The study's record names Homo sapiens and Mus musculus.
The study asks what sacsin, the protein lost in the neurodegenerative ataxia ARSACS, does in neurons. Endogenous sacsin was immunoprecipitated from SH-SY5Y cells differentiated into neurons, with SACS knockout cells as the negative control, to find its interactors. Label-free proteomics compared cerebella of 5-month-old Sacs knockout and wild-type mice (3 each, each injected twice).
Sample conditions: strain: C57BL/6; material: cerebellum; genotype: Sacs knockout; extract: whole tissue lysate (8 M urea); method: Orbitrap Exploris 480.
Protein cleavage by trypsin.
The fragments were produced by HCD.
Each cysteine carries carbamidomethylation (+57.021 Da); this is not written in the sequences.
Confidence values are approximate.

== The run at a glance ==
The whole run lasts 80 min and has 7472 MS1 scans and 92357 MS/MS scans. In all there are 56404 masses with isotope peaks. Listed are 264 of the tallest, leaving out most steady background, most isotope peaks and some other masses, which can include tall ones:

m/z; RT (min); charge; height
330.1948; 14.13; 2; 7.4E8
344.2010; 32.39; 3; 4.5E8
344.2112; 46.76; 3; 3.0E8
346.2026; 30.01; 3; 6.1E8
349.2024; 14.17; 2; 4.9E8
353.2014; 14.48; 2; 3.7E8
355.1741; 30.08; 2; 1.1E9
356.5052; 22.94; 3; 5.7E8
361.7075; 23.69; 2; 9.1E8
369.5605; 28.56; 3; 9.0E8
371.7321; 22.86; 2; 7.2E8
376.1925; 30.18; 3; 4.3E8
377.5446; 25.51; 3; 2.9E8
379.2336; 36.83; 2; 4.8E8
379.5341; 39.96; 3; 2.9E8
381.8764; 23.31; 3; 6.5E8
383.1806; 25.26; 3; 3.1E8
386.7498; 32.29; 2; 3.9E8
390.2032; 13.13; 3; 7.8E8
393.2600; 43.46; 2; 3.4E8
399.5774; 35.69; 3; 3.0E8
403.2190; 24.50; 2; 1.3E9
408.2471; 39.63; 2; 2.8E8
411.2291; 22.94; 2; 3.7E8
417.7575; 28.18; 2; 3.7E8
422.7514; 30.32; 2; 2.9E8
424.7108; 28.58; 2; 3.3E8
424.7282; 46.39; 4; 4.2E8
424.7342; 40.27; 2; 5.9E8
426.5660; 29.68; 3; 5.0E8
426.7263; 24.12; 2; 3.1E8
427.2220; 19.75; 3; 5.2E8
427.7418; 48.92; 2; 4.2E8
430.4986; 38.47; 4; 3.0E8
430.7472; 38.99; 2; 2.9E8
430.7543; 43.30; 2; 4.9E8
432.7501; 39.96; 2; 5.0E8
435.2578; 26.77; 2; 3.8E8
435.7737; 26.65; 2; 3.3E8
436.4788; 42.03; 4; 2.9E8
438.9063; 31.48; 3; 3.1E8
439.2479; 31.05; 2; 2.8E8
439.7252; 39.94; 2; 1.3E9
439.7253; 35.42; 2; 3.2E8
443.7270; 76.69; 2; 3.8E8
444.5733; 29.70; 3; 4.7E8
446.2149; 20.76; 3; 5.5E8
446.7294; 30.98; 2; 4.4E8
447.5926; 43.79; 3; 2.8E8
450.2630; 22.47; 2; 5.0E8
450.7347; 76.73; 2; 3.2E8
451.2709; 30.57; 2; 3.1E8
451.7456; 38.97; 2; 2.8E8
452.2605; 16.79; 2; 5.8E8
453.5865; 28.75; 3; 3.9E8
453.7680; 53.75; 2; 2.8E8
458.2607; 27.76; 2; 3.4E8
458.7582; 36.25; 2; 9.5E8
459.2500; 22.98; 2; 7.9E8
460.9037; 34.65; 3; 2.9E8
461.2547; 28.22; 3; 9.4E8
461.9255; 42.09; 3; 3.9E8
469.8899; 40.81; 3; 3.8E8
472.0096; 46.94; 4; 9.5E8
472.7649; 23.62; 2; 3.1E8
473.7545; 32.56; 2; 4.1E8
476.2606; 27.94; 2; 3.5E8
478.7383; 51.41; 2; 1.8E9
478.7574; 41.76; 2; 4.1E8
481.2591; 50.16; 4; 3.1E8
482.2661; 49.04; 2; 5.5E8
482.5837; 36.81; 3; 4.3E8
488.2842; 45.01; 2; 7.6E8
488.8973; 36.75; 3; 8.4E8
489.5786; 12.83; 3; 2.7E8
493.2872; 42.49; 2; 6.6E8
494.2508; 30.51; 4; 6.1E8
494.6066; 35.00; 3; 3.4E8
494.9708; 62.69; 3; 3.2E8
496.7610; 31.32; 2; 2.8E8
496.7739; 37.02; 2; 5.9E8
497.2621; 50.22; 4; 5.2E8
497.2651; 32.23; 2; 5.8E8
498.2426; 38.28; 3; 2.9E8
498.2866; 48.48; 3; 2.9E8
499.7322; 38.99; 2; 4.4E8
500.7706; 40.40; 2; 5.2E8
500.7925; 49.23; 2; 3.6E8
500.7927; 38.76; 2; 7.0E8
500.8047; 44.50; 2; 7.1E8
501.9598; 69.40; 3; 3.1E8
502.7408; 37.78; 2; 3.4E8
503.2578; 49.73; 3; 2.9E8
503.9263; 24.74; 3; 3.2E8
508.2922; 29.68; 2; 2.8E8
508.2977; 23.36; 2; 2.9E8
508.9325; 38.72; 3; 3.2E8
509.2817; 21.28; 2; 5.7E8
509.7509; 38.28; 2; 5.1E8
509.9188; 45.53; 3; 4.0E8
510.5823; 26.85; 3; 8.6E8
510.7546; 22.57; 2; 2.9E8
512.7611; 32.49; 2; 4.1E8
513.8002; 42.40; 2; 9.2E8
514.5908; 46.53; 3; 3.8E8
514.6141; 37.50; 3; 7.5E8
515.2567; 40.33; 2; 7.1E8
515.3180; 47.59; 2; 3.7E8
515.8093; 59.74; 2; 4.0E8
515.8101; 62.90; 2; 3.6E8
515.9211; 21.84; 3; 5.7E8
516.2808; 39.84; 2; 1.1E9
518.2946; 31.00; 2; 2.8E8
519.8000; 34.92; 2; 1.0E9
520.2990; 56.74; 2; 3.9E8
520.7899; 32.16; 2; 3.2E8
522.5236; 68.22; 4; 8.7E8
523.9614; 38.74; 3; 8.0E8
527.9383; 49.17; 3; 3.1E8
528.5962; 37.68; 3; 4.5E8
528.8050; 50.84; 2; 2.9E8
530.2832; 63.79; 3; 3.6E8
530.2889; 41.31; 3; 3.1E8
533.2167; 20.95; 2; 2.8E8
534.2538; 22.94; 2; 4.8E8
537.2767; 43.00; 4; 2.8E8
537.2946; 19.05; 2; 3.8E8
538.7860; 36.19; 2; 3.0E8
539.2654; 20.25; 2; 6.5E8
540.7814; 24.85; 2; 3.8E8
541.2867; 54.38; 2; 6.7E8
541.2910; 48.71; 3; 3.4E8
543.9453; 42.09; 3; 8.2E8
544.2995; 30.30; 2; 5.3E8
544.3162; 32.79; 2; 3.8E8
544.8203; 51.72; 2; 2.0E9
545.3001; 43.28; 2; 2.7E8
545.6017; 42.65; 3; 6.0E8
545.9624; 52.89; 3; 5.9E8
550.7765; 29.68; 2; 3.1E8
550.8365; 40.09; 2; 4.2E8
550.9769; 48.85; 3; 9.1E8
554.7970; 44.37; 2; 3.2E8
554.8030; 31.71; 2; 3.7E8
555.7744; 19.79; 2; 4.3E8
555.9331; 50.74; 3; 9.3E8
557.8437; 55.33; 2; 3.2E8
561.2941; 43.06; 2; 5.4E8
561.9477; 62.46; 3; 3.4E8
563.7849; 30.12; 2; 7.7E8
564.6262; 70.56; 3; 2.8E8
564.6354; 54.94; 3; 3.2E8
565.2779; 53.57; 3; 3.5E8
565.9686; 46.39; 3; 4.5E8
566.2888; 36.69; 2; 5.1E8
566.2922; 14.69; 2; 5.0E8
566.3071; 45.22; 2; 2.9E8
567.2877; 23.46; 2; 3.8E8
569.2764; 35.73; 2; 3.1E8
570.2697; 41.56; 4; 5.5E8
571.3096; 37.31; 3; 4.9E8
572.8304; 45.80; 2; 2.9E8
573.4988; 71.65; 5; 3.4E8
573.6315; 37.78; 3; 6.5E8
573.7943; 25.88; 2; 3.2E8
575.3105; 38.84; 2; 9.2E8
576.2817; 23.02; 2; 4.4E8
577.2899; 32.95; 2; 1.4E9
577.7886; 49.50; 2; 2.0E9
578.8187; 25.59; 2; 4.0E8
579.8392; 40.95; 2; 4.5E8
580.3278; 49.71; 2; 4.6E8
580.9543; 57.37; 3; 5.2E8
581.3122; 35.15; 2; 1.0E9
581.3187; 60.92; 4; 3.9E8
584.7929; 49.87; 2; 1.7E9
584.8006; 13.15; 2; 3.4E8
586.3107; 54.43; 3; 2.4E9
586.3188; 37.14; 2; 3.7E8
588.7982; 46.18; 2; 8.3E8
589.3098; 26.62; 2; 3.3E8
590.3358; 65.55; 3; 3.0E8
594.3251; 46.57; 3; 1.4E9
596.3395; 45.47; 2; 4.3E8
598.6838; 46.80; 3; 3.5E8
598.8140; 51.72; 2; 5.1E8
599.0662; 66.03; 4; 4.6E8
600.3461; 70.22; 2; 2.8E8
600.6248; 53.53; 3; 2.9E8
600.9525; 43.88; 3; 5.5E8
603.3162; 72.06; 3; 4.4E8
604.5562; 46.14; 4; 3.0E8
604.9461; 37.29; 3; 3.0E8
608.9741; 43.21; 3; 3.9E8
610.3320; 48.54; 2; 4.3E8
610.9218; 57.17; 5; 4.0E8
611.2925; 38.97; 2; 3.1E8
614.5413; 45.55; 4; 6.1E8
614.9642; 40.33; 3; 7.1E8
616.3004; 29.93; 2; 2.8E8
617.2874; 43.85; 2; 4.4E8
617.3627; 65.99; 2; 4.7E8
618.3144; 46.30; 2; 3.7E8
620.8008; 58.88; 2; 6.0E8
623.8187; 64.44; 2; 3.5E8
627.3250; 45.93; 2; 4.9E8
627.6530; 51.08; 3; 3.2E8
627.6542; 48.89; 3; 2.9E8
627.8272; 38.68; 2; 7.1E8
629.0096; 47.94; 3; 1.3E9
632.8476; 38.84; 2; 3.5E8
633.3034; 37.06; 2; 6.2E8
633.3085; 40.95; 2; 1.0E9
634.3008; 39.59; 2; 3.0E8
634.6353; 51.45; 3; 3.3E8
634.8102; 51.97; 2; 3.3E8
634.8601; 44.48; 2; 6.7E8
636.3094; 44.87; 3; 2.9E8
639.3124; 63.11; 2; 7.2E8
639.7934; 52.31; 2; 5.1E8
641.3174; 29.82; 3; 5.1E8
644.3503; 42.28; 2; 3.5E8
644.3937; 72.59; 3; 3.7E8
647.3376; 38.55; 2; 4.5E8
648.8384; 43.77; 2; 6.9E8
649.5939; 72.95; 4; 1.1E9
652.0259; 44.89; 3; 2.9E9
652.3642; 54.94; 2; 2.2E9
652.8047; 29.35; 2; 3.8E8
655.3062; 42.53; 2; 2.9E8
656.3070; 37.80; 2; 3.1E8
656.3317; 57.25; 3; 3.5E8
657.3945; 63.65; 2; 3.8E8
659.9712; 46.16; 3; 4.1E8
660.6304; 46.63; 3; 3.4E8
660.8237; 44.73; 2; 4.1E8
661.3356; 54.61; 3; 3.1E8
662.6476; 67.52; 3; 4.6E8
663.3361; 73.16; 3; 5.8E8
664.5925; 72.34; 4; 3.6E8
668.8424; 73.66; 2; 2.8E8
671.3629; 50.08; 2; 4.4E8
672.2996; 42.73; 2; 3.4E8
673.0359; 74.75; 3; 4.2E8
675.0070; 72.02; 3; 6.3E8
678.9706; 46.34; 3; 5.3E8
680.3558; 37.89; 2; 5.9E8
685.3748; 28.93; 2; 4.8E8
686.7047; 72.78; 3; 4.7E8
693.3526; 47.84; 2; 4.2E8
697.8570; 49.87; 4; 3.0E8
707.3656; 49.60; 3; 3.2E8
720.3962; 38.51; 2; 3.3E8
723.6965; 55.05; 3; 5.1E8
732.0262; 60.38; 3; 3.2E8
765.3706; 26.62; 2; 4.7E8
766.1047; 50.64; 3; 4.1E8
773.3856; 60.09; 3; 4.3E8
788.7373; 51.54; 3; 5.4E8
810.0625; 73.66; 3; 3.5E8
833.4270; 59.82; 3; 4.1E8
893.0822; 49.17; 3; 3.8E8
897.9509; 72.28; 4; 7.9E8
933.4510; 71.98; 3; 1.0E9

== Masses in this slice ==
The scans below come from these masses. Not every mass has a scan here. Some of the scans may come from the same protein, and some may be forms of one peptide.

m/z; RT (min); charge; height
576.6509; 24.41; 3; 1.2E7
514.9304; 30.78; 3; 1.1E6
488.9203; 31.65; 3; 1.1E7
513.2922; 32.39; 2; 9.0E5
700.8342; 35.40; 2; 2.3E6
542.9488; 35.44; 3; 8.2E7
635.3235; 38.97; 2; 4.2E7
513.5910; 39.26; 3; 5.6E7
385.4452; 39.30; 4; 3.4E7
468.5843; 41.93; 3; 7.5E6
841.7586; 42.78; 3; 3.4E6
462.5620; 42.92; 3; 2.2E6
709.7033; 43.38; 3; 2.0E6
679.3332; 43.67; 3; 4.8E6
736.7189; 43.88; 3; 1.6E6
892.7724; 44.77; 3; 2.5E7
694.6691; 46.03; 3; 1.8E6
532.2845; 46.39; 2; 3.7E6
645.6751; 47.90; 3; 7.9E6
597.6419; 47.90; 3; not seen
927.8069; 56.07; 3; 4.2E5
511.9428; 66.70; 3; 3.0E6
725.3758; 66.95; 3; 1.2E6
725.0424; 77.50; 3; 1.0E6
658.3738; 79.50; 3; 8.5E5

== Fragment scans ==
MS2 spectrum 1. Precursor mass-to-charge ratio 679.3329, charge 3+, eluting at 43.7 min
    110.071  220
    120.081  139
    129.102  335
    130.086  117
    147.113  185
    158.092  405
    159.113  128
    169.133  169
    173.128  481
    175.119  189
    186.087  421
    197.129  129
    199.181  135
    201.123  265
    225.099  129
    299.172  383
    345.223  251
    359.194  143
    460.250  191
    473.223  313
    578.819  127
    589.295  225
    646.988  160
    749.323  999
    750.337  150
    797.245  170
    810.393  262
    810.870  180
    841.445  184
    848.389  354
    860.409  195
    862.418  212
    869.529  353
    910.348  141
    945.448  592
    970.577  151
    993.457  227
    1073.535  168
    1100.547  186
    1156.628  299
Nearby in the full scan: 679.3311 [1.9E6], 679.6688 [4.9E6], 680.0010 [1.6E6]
Explained peaks: 110.071: imm. H | 158.092: a2 | 169.133: int PV-CO | 175.119: y1 | 186.087: b2 | 197.129: int PV | 225.099: int SH | 299.172: b3 | 345.223: y3 | 460.250: y4 | 473.223: y8++ | 589.295: y5 | 749.323: y6 | 810.870: y15-H2O++ | 848.389: y7 | 860.409: y16-H2O++ | 945.448: y8 | 1073.535: b11-H2O
Rank 1: NALVSHLDGT[-18.0106]TPVCEDIGR 30%; or NALVSHLDGTT[-18.0106]PVCEDIGR 30%; or NALVS[-18.0106]HLDGTTPVCEDIGR 15%; or NALVSHLD[-18.0106]GTTPVCEDIGR 10%
The site of the modification is ambiguous.
Protein: Cytochrome b-c1 complex subunit 1, mitochondrial (Uqcrc1, Q9CZ13)

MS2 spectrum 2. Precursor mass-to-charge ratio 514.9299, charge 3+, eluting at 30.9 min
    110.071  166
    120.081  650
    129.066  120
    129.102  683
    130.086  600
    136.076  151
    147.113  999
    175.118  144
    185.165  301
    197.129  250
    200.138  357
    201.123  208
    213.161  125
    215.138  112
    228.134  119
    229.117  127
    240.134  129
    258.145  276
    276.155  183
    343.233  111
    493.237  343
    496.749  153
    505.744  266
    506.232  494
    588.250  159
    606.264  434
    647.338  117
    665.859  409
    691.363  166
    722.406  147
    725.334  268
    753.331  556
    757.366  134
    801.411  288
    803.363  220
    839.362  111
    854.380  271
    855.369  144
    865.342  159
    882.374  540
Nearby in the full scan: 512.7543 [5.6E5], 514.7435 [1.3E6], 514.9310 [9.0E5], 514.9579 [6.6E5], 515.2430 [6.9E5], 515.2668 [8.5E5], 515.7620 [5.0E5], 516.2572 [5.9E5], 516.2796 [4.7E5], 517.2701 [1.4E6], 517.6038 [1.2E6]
Explained peaks: none
Rank 1: unknown

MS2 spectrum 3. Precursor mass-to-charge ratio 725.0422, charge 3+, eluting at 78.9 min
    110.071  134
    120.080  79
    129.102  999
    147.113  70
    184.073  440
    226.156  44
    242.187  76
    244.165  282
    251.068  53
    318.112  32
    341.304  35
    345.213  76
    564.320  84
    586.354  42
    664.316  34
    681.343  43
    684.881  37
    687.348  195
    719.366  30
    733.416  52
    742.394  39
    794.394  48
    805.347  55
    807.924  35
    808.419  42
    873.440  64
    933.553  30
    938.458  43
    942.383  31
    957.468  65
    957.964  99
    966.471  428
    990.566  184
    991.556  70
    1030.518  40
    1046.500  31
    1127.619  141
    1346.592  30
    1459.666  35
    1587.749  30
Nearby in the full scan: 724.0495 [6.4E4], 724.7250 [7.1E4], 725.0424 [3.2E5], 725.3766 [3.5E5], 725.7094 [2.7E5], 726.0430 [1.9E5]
Explained peaks: 110.071: imm. H | 120.080: imm. F | 129.102: y1-H2O | 147.113: y1 | 226.156: y2-H2O | 242.187: b2 | 244.165: y2 | 318.112: int GEM | 345.213: y3 | 564.320: y10++ | 586.354: y5 | 664.316: b12++ | 684.881: y12++ | 687.348: y18+++ | 719.366: p-NH3+++ | 733.416: y6 | 742.394: y13++ | 794.394: b14++ | 805.347: b7 | 807.924: y14++ | 808.419: y14++ M+1 | 873.440: y15++ | 933.553: y8 | 957.468: y17-H2O++ | 957.964: y17-NH3++ | 966.471: y17++ | 990.566: y9 | 1030.518: y18++ | 1046.500: b9 | 1127.619: y10 | 1587.749: b14
Rank 1: LKGEMMDLQHGSLFLQTPK 99%
Protein: L-lactate dehydrogenase B chain (Ldhb, P16125)

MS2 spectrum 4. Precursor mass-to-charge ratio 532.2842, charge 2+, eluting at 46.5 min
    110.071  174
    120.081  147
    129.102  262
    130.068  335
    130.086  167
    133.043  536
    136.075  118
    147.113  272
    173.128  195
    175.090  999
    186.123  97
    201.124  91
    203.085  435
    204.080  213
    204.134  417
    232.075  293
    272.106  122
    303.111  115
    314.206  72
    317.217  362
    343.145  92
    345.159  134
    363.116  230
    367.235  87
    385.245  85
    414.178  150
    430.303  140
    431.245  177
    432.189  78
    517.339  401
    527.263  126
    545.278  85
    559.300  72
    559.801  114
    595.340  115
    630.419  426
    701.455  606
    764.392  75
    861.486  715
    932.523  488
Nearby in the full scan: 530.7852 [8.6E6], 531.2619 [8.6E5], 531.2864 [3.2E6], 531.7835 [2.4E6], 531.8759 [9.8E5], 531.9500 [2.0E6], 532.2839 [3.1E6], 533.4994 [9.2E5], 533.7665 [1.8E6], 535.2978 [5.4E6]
Explained peaks: 129.102: y1-H2O | 130.086: y1-NH3 | 133.043: imm. C(cam) | 147.113: y1 | 173.128: int IS-CO | 175.090: a2 | 186.123: y2-H2O | 201.124: int IS | 203.085: b2 | 204.080: int AC-CO | 204.134: y2 | 232.075: int AC | 303.111: int ACA | 314.206: int ISI | 317.217: y3 | 345.159: int CAI | 363.116: b3 | 385.245: int AISI | 430.303: y4 | 431.245: y8++ | 432.189: int CAIS | 517.339: y5 | 630.419: y6 | 701.455: y7 | 861.486: y8 | 932.523: y9
Rank 1: MACAISILGK 99%
Protein: L-lactate dehydrogenase B chain (Ldhb, P16125)

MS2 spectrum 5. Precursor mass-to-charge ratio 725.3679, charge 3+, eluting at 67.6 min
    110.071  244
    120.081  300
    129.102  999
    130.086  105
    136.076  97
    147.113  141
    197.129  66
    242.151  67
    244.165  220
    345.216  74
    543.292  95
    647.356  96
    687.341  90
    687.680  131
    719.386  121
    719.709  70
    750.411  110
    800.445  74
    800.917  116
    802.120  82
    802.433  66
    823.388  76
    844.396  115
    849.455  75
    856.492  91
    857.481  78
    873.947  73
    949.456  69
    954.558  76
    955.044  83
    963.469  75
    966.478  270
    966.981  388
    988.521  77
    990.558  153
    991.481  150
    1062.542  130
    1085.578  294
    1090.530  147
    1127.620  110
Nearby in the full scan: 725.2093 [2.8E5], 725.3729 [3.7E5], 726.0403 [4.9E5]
Against scan 3, this peptide measures about 0.98 Da heavier. Recurring here: scan 3's y1, y2, y3, y9 and y10. Moved by the same mass, divided by the ion's charge: that scan's y15++ to 873.947, y17++ to 966.981, y18+++ to 687.680.
Explained peaks: 110.071: imm. H | 120.081: imm. F | 129.102: y1-H2O | 130.086: y1-NH3 | 147.113: y1 | 244.165: y2 | 345.216: y3 | 687.680: y18+++ | 719.709: p-NH3+++ | 873.947: y15++ | 966.981: y17++ | 990.558: y9 | 1127.620: y10
Rank 1: LKGEMMDLQ[+0.9840]HGSLFLQTPK 75%; or LKGEMMDLQHGSLFLQTPK isolated at M+1 5%
Deamidation and a 13C precursor both add about 1 Da.
Protein: L-lactate dehydrogenase B chain (Ldhb, P16125), if the peptide is right

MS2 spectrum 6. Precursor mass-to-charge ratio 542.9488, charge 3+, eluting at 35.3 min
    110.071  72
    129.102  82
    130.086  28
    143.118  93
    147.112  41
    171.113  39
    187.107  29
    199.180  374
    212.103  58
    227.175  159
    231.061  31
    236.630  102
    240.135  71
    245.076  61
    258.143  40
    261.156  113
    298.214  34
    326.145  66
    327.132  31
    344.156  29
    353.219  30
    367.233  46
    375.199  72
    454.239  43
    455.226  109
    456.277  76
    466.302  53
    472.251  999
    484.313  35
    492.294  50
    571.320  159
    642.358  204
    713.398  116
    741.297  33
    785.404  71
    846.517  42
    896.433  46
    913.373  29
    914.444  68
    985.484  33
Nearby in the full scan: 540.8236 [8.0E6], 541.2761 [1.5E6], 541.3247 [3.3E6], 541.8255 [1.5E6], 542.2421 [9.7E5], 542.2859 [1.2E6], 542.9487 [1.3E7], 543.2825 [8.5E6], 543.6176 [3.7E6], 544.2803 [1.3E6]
Explained peaks: 129.102: y1-H2O | 130.086: y1-NH3 | 143.118: int VA-CO | 147.112: y1 | 171.113: int VA | 187.107: int SV | 199.180: a2 | 212.103: int PN | 227.175: b2 | 231.061: int DD | 236.630: y4++ | 240.135: int ASV-H2O | 245.076: int DE | 258.143: int ASV | 261.156: y2 | 298.214: b3 | 326.145: int PNN | 367.233: b4-H2O | 375.199: y3 | 454.239: y4-H2O | 455.226: y4-NH3 | 466.302: b5-H2O | 472.251: y4 | 484.313: b5 | 571.320: y5 | 642.358: y6 | 713.398: y7 | 785.404: b8 | 896.433: b9-H2O | 914.444: b9 | 985.484: b10
Rank 1: LIASVADDEAAVPNNK 99%
Protein: L-lactate dehydrogenase B chain (Ldhb, P16125)

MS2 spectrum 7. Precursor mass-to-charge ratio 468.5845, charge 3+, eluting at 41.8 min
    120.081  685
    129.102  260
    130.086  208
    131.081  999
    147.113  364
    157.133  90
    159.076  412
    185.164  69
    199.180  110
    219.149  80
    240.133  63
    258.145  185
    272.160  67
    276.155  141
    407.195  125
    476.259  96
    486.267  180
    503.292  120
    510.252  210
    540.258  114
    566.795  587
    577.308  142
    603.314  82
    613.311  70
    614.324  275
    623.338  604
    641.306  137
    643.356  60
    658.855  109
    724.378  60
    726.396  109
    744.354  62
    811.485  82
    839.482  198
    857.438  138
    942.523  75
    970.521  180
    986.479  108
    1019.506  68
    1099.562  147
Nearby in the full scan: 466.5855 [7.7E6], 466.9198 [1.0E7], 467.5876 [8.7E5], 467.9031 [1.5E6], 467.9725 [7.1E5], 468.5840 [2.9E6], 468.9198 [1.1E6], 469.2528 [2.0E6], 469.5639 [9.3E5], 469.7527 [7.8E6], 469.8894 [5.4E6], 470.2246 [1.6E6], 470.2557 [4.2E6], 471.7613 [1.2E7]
Explained peaks: 129.102: y1-H2O | 130.086: y1-NH3 | 131.081: a2 | 147.113: y1 | 159.076: b2 | 258.145: y2-H2O | 272.160: b3 | 276.155: y2 | 407.195: y3 | 510.252: y8++ | 566.795: y9++ | 603.314: y5 | 623.338: y10++ | 658.855: y11++ | 1019.506: y8
Rank 1: SALLERMPVMEK 99%
Protein: AP-1 complex subunit gamma-1 (Ap1g1, P22892)
Likely also present: RISEQFTAM[+15.9949]FR, 3+, precursor 467.90. Ions: 486.267: b4 | 540.258: y4 | 614.324: b5 | 641.306: y5

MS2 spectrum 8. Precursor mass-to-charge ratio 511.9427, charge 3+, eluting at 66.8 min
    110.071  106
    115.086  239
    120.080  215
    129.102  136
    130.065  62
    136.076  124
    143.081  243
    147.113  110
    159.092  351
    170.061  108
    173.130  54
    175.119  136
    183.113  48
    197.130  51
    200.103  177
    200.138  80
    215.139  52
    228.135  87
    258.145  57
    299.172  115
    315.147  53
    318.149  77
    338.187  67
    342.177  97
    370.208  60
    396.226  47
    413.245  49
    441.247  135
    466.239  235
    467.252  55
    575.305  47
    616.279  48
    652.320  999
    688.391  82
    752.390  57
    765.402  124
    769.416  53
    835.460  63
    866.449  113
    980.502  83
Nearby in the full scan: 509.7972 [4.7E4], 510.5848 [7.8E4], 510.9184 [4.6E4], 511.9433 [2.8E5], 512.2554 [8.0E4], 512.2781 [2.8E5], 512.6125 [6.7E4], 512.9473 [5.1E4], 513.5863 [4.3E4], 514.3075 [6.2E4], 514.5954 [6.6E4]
Explained peaks: 115.086: a2 | 136.076: imm. Y | 143.081: b2 | 159.092: imm. W | 175.119: y1 | 197.130: int TL-H2O | 200.103: int AQ | 200.138: int QV-CO | 215.139: int TL | 228.135: int QV | 299.172: int AQV | 315.147: int WQ | 318.149: y4-NH3++ | 338.187: y2 | 342.177: b4 | 370.208: int AAQV | 441.247: b5 | 466.239: y3 | 652.320: y4 | 752.390: b8-NH3 | 765.402: y5 | 769.416: b8 | 866.449: y6 | 980.502: y7
Rank 1: AAAQVLNTLWQYR 99%
Protein: Plakophilin-4 (Pkp4, Q68FH0)

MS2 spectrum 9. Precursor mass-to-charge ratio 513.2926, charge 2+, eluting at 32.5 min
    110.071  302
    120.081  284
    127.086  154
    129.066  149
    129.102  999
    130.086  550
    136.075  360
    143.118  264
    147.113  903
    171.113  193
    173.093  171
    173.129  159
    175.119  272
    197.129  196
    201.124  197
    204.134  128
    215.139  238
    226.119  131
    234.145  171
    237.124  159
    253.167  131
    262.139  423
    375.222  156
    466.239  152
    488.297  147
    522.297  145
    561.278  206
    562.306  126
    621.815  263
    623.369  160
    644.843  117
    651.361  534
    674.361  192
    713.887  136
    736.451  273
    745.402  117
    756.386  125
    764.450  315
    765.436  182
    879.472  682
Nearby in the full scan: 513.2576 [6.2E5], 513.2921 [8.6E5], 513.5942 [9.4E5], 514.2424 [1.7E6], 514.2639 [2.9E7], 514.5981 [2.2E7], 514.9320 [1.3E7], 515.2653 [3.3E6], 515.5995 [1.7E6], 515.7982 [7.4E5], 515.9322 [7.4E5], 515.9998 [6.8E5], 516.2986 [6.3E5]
Explained peaks: 120.081: imm. F | 129.102: y1-H2O | 130.086: y1-NH3 | 136.075: imm. Y | 147.113: y1 | 253.167: b2-NH3 | 262.139: y2 | 375.222: y3 | 488.297: b4 | 623.369: a5 | 651.361: b5 | 736.451: a6 | 756.386: y6 | 764.450: b6 | 879.472: b7
Rank 1: LRAFYLDK 99%
Protein: Phosphatidylinositol 3,4,5-trisphosphate-dependent Rac exchanger 2 protein (Prex2, Q3LAC4)

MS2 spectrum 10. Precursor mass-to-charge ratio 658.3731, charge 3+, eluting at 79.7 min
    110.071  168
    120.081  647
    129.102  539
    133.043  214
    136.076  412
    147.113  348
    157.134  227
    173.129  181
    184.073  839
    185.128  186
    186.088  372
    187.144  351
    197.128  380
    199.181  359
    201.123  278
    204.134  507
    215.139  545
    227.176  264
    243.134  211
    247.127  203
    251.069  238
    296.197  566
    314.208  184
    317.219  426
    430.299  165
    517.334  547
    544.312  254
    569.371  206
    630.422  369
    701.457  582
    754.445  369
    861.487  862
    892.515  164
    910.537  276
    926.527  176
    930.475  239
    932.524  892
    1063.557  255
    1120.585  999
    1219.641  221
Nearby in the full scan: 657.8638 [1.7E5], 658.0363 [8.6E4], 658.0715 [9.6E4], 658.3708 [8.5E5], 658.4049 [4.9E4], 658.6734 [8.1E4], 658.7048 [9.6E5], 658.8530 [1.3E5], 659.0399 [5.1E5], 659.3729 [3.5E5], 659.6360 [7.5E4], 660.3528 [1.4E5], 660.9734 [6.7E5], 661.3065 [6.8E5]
Compared with scan 4, this peptide measures about 909.54 Da heavier. Shared peaks include that scan's y2, y3, y4, y5, y6, y7, y8 and y9.
Explained peaks: 129.102: y1-H2O | 133.043: imm. C(cam) | 147.113: y1 | 157.134: int AI-CO | 173.129: int TV-CO | 185.128: int AI | 186.088: int GQ | 187.144: a2 | 197.128: b2-H2O | 199.181: int IL-CO | 201.123: int TV | 204.134: y2 | 215.139: b2 | 227.176: int IL | 296.197: b3-H2O | 314.208: b3 | 317.219: y3 | 430.299: y4 | 517.334: y5 | 569.371: b6 | 630.422: y6 | 701.457: y7 | 754.445: b8 | 861.487: y8 | 910.537: b10 | 932.524: y9 | 1063.557: y10 | 1120.585: y11
Rank 1: ITVVGVGQVGMACAISILGK 90%
Protein: L-lactate dehydrogenase B chain (Ldhb, P16125)

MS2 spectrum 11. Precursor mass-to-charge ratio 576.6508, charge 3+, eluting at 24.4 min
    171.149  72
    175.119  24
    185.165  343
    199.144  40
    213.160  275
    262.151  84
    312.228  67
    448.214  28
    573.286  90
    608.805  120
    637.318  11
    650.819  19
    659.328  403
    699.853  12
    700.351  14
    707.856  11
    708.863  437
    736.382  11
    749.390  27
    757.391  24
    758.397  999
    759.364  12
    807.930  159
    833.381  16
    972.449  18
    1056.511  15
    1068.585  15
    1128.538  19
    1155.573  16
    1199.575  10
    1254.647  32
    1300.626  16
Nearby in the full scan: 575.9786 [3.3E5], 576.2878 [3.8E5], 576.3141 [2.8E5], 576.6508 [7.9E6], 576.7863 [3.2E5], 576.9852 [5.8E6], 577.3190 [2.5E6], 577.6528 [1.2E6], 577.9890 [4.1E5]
Explained peaks: 171.149: int VV-CO | 175.119: y1 | 185.165: a2 | 199.144: int VV | 213.160: b2 | 262.151: y2 | 312.228: b3 | 448.214: y4 | 573.286: y10++ | 608.805: y11++ | 650.819: y12-NH3++ | 659.328: y12++ | 699.853: y13-H2O++ | 700.351: y13-NH3++ | 708.863: y13++ | 749.390: y14-H2O++ | 758.397: y14++ | 807.930: y15++ | 833.381: y7 | 972.449: y8-NH3 | 1128.538: y10-NH3 | 1199.575: y11-NH3 | 1300.626: y12-NH3
Rank 1: IVVVTAGVRQQEGESR 99%
Protein: L-lactate dehydrogenase B chain (Ldhb, P16125)

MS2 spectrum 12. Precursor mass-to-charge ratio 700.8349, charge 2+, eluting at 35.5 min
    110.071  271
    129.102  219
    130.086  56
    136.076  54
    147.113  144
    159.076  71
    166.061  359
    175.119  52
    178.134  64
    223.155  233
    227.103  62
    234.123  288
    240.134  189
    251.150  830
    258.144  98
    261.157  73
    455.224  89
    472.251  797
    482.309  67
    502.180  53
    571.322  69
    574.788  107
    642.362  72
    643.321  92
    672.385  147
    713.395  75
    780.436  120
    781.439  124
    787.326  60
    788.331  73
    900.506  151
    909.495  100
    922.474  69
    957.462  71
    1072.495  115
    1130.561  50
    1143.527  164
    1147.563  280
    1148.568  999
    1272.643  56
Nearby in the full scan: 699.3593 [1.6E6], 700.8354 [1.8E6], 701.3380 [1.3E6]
Compared with scan 6, this peptide measures about 226.17 Da lighter. Recurring here: scan 6's y1, y2, y4, y5, y6 and y7. Shifted by that mass: that scan's b5 to 258.144 (b3 here).
Explained peaks: 129.102: y1-H2O | 130.086: y1-NH3 | 147.113: y1 | 159.076: b2 | 240.134: b3-H2O | 258.144: b3 | 261.157: y2 | 455.224: y4-NH3 | 472.251: y4 | 571.322: y5 | 642.362: y6 | 713.395: y7 | 957.462: y9 | 1072.495: y10 | 1143.527: y11
Rank 1: ASVADDEAAVPNNK 99%
Protein: L-lactate dehydrogenase B chain (Ldhb, P16125)

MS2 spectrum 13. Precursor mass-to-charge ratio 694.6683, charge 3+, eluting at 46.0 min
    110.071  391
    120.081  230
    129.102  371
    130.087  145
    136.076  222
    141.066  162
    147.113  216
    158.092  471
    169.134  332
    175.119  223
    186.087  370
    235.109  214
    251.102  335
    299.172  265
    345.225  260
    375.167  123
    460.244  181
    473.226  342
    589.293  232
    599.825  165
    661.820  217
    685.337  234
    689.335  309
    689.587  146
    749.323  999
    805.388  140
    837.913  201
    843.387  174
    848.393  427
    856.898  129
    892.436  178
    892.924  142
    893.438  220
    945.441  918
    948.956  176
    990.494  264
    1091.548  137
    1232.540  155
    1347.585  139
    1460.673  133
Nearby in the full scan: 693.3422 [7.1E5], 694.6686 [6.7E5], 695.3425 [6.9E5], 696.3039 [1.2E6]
Explained peaks: 110.071: imm. H | 158.092: a2 | 175.119: y1 | 186.087: b2 | 299.172: b3 | 345.225: y3 | 375.167: y6++ | 460.244: y4 | 473.226: y8++ | 589.293: y5 | 749.323: y6 | 848.393: y7 | 945.441: y8 | 948.956: y17++ | 990.494: b10-H2O | 1232.540: y11 | 1347.585: y12 | 1460.673: y13
Rank 1: NALVSHLDGTT[+27.9949]PVCEDIGR 70%; or NALVSHLDGT[+27.9949]TPVCEDIGR 20%
The site of the modification is ambiguous.
Protein: Cytochrome b-c1 complex subunit 1, mitochondrial (Uqcrc1, Q9CZ13)

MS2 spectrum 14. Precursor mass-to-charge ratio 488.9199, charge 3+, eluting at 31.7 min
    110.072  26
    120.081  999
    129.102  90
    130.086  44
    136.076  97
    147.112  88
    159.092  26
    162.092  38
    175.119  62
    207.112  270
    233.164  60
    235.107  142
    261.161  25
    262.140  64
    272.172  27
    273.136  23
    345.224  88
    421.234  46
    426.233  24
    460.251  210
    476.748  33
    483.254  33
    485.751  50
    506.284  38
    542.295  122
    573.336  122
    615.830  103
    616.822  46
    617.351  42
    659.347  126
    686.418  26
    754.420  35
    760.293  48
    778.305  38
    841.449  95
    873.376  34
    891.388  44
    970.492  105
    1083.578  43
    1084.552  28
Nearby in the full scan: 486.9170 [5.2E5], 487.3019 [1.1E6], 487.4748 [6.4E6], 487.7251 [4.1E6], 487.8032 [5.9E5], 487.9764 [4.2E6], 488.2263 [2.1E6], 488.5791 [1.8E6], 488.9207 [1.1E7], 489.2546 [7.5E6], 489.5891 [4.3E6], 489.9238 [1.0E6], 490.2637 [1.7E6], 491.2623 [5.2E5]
Explained peaks: 110.072: imm. H | 120.081: imm. F | 129.102: y1-H2O | 130.086: y1-NH3 | 147.112: y1 | 207.112: a2 | 233.164: int FL-CO | 235.107: b2 | 261.161: int FL | 262.140: y2 | 421.234: y7++ | 476.748: y8-H2O++ | 483.254: p-NH3+++ | 485.751: y8++ | 542.295: y9++ | 615.830: y10++ | 617.351: y5 | 659.347: y11++ | 754.420: y6 | 841.449: y7 | 970.492: y8 | 1083.578: y9
Rank 1: FSFLESHNKLDK 99%
Protein: Astrocytic phosphoprotein PEA-15 (Pea15, Q62048)

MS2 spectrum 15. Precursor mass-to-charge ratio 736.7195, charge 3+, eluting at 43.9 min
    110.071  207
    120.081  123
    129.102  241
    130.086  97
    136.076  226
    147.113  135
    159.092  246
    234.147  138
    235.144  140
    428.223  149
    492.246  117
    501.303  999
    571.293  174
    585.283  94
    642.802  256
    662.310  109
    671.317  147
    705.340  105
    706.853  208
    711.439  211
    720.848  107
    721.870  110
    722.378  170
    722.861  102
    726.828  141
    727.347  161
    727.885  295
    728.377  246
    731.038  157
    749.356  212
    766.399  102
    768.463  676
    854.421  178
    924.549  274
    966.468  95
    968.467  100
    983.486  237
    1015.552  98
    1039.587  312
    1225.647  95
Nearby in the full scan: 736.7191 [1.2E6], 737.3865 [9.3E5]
Explained peaks: 129.102: y1-H2O | 130.086: y1-NH3 | 147.113: y1 | 159.092: imm. W | 234.147: y2 | 428.223: b7++ | 492.246: b8++ | 501.303: y5 | 585.283: b9++ | 642.802: b10++ | 662.310: b11-H2O++ | 671.317: b11++ | 711.439: y7 | 720.848: b12++ | 731.038: p-NH3+++ | 749.356: b13++ | 768.463: y8 | 854.421: b15++ | 924.549: y10 | 966.468: b8-NH3 | 983.486: b8 | 1039.587: y11 | 1225.647: y12
Rank 1: KRTPQEDQWDGVGPIPGLSK 99%
Protein: Plakophilin-4 (Pkp4, Q68FH0)

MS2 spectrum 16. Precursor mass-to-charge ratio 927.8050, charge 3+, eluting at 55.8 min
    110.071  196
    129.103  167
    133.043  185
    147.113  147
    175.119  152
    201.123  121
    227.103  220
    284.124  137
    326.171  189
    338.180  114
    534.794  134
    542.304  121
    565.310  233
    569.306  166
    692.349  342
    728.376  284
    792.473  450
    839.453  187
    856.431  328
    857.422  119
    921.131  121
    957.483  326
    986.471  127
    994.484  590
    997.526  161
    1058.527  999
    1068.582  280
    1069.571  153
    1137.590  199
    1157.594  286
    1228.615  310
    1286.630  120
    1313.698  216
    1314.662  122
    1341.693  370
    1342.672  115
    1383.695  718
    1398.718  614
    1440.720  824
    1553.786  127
Explained peaks: 133.043: imm. C(cam) | 175.119: y1 | 201.123: int LS | 227.103: int PE | 284.124: int GPE | 326.171: int PEV | 338.180: y2 | 534.794: b11++ | 542.304: b5 | 565.310: y5 | 692.349: y12++ | 728.376: y6 | 856.431: y7 | 857.422: y15++ | 957.483: y8 | 1058.527: y9 | 1068.582: b11 | 1157.594: y10 | 1228.615: b12 | 1286.630: y11 | 1313.698: a13 | 1341.693: b13 | 1383.695: y12 | 1398.718: b14 | 1440.720: y13 | 1553.786: y14
Rank 1: GLSRQPSLSAACLGPEVTTQYGGLYR 99%
Protein: Acylamino-acid-releasing enzyme (Apeh, Q8R146)

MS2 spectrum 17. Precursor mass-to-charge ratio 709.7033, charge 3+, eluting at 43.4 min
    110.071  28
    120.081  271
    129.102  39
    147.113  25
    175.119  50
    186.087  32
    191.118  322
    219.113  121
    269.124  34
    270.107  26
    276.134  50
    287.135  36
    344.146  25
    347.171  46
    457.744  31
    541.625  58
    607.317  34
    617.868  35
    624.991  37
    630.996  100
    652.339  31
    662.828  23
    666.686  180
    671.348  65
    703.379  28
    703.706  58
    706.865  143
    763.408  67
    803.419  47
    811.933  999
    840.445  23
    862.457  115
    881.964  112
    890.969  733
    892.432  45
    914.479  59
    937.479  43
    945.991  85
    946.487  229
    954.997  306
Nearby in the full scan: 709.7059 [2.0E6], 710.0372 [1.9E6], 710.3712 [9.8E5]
Explained peaks: 120.081: imm. F | 175.119: y1 | 186.087: int QG | 191.118: a2 | 219.113: b2 | 269.124: int QGT-H2O | 276.134: int FQ | 287.135: int QGT | 347.171: b3 | 457.744: y8++ | 607.317: y11++ | 662.828: y12-NH3++ | 671.348: y12++ | 703.706: p-H2O+++ | 706.865: y13++ | 763.408: y14++ | 803.419: y15-NH3++ | 811.933: y15++ | 862.457: y16++ | 881.964: y17-H2O++ | 890.969: y17++ | 914.479: b9 | 945.991: y18-H2O++ | 946.487: y18-NH3++ | 954.997: y18++
Rank 1: AFQGTPLAQAVEGPSENVRR 99%
Protein: Cytochrome b-c1 complex subunit 1, mitochondrial (Uqcrc1, Q9CZ13)

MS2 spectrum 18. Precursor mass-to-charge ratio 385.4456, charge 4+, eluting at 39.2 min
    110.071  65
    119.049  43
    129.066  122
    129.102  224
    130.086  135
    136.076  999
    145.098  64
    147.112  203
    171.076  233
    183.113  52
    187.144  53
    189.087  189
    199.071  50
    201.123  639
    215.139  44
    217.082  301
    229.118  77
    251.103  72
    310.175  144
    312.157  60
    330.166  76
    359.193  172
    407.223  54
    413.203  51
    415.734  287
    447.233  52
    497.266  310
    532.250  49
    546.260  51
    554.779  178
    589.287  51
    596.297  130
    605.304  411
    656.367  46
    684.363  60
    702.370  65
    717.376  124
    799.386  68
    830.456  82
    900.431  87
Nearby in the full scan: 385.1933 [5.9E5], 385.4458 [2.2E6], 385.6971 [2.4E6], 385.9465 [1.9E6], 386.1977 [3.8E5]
Explained peaks: 110.071: imm. H | 129.102: y1-H2O | 130.086: y1-NH3 | 136.076: imm. Y | 147.112: y1 | 187.144: int LT-CO | 189.087: a2 | 199.071: b2-H2O | 201.123: int DL-CO | 215.139: int LT | 217.082: b2 | 229.118: int DL | 310.175: y2 | 312.157: b3-H2O | 330.166: b3 | 359.193: y5++ | 407.223: y6-NH3++ | 413.203: b4-H2O | 415.734: y6++ | 447.233: y3 | 497.266: y7++ | 546.260: y8-NH3++ | 554.779: y8++ | 596.297: y9-H2O++ | 605.304: y9++ | 717.376: y5 | 830.456: y6
Rank 1: TDLTDYLNRHYK 99%
Protein: Cytochrome b-c1 complex subunit 1, mitochondrial (Uqcrc1, Q9CZ13)

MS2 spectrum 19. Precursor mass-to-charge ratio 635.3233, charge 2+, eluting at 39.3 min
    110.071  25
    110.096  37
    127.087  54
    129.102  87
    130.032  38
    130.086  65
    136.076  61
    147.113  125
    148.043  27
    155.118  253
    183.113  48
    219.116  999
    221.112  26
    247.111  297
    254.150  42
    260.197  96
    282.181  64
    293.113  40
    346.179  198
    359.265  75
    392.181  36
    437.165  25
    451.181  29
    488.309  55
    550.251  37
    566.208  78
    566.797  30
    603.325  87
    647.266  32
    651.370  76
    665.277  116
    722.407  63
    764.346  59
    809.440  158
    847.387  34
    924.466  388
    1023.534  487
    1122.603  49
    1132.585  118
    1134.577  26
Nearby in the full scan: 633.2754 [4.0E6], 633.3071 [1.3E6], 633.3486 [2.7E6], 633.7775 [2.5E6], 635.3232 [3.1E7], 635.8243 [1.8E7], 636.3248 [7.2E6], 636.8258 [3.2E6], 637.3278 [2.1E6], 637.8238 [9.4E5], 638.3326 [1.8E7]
Explained peaks: 129.102: y1-H2O | 130.086: y1-NH3 | 136.076: imm. Y | 147.113: y1 | 183.113: b2-CH4SO | 219.116: a2 | 247.111: b2 | 260.197: y2 | 282.181: b3-CH4SO | 293.113: int YE | 346.179: b3 | 359.265: y3 | 392.181: int YEV | 437.165: int DSAY | 451.181: int SAYE | 488.309: y4 | 603.325: p-CH4SO++ | 651.370: y5 | 722.407: y6 | 809.440: y7 | 847.387: b8-CH4SO | 924.466: y8 | 1023.534: y9 | 1122.603: y10
Rank 1: M[+15.9949]VVDSAYEVIK 99%
Protein: L-lactate dehydrogenase B chain (Ldhb, P16125)

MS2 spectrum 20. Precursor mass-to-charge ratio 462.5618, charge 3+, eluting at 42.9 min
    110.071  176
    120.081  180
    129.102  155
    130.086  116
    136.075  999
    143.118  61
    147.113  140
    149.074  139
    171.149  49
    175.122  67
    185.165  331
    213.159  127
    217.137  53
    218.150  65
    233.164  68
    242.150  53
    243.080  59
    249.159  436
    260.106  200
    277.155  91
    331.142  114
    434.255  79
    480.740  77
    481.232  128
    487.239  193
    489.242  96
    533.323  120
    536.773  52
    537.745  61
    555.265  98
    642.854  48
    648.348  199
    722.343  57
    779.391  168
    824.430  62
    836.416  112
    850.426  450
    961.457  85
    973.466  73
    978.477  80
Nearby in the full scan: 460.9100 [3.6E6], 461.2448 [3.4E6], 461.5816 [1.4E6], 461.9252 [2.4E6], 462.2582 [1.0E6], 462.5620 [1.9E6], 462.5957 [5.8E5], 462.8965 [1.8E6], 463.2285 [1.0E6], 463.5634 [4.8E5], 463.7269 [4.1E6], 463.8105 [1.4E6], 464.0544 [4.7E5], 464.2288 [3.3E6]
Explained peaks: 129.102: y1-H2O | 130.086: y1-NH3 | 136.075: imm. Y | 147.113: y1 | 249.159: a2 | 260.106: int MQ | 277.155: b2 | 331.142: int MQA | 434.255: y3 | 480.740: y8-H2O++ | 481.232: y8-NH3++ | 533.323: y4 | 555.265: y9++ | 648.348: y5 | 779.391: y6 | 850.426: y7 | 961.457: y8-NH3 | 978.477: y8
Rank 1: YIMQAMDVMRK 99%
Protein: Phosphatidylinositol 3,4,5-trisphosphate-dependent Rac exchanger 2 protein (Prex2, Q3LAC4)

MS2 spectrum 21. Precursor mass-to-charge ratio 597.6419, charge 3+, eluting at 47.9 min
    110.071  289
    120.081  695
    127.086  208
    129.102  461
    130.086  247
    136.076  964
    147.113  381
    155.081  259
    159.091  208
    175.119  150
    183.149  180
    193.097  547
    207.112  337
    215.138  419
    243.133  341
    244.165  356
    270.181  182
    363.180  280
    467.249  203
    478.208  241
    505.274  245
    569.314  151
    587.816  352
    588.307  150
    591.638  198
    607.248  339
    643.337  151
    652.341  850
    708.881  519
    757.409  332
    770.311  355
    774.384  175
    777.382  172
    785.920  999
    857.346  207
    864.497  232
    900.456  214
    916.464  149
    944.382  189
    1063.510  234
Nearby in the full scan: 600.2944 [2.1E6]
Explained peaks: 127.086: int GP-CO | 136.076: imm. Y | 155.081: int GP | 175.119: y1 | 193.097: a2 | 215.138: int IE-CO | 243.133: int IE | 467.249: y7++ | 505.274: y12+++ | 587.816: y9++ | 591.638: p-H2O+++ | 643.337: y10-H2O++ | 652.341: y10++ | 708.881: y11++ | 757.409: y12++ | 785.920: y13++ | 916.464: y7-NH3
Rank 1: GYGPIEQLPDYNRIR 99%
Protein: Cytochrome b-c1 complex subunit 1, mitochondrial (Uqcrc1, Q9CZ13)

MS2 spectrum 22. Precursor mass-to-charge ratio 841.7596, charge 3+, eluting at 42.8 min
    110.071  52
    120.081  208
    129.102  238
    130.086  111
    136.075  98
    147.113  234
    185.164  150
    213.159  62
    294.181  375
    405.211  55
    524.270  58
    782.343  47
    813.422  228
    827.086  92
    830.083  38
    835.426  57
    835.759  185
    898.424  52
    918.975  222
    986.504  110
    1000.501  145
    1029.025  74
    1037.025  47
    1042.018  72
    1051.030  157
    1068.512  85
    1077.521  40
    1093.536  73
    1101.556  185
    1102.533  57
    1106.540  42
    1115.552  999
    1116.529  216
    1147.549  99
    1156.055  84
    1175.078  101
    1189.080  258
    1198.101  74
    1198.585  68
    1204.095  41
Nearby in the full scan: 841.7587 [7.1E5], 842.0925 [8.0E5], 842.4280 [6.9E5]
Explained peaks: 120.081: imm. F | 129.102: y1-H2O | 130.086: y1-NH3 | 136.075: imm. Y | 147.113: y1 | 185.164: a2 | 213.159: b2 | 294.181: y2 | 405.211: y3-H2O | 524.270: y4 | 813.422: b14++ | 835.759: p-H2O+++ | 898.424: y7 | 918.975: b16++ | 1000.501: b17++ | 1042.018: b18-H2O++ | 1051.030: b18++ | 1068.512: y17-NH3++ | 1106.540: b19-H2O++ | 1115.552: b19++ | 1147.549: y19-NH3++ | 1156.055: y19++ | 1189.080: b20++ | 1204.095: y20-NH3++
Rank 1: VLGTPTREQIREMNPNYTEFK 90%
Protein: Glycogen synthase kinase-3 beta (Gsk3b, Q9WV60) (or a close relative)

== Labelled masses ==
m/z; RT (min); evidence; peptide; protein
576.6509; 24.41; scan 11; IVVVTAGVRQQEGESR; Ldhb
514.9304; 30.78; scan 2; unassigned; -
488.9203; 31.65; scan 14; FSFLESHNKLDK; Pea15
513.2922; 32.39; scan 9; LRAFYLDK; Prex2
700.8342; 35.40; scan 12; ASVADDEAAVPNNK; Ldhb
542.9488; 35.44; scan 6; LIASVADDEAAVPNNK; Ldhb
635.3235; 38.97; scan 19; M[+15.9949]VVDSAYEVIK; Ldhb
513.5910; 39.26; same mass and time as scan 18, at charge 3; TDLTDYLNRHYK; Uqcrc1
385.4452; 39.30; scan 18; TDLTDYLNRHYK; Uqcrc1
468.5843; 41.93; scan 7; SALLERMPVMEK; Ap1g1
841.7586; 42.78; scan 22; VLGTPTREQIREMNPNYTEFK; Gsk3b (or a close relative)
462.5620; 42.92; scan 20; YIMQAMDVMRK; Prex2
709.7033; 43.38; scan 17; AFQGTPLAQAVEGPSENVRR; Uqcrc1
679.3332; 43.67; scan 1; NALVSHLDGT[-18.0106]TPVCEDIGR (site uncertain); Uqcrc1
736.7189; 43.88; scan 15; KRTPQEDQWDGVGPIPGLSK; Pkp4
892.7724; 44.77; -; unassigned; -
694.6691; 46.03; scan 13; NALVSHLDGTT[+27.9949]PVCEDIGR (site uncertain); Uqcrc1
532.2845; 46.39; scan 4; MACAISILGK; Ldhb
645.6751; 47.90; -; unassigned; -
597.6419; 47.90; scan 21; GYGPIEQLPDYNRIR; Uqcrc1
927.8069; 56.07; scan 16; GLSRQPSLSAACLGPEVTTQYGGLYR; Apeh
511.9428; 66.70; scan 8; AAAQVLNTLWQYR; Pkp4
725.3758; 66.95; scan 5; LKGEMMDLQ[+0.9840]HGSLFLQTPK (uncertain); Ldhb, if the peptide is right
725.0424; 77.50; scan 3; LKGEMMDLQHGSLFLQTPK; Ldhb
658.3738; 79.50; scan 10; ITVVGVGQVGMACAISILGK; Ldhb

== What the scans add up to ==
- Scans 1, 13, 17, 18 and 21: 4 peptides of Cytochrome b-c1 complex subunit 1, mitochondrial (Uqcrc1, Q9CZ13). These scans cover residues 191-210, 214-225, 397-415 and 458-472 of its 480 residues.
- Scans 3, 4, 6, 10, 11, 12 and 19: 7 peptides of L-lactate dehydrogenase B chain (Ldhb, P16125). These scans cover residues 8-43, 59-77, 92-107 and 234-244 of its 334 residues. Scan 5 may belong here too.
- Scans 8 and 15: 2 peptides of Plakophilin-4 (Pkp4, Q68FH0). These scans cover residues 793-812 and 982-994 of its 1190 residues.
- Scans 9 and 20: 2 peptides of Phosphatidylinositol 3,4,5-trisphosphate-dependent Rac exchanger 2 protein (Prex2, Q3LAC4). These scans cover residues 1440-1447 and 1550-1560 of its 1598 residues.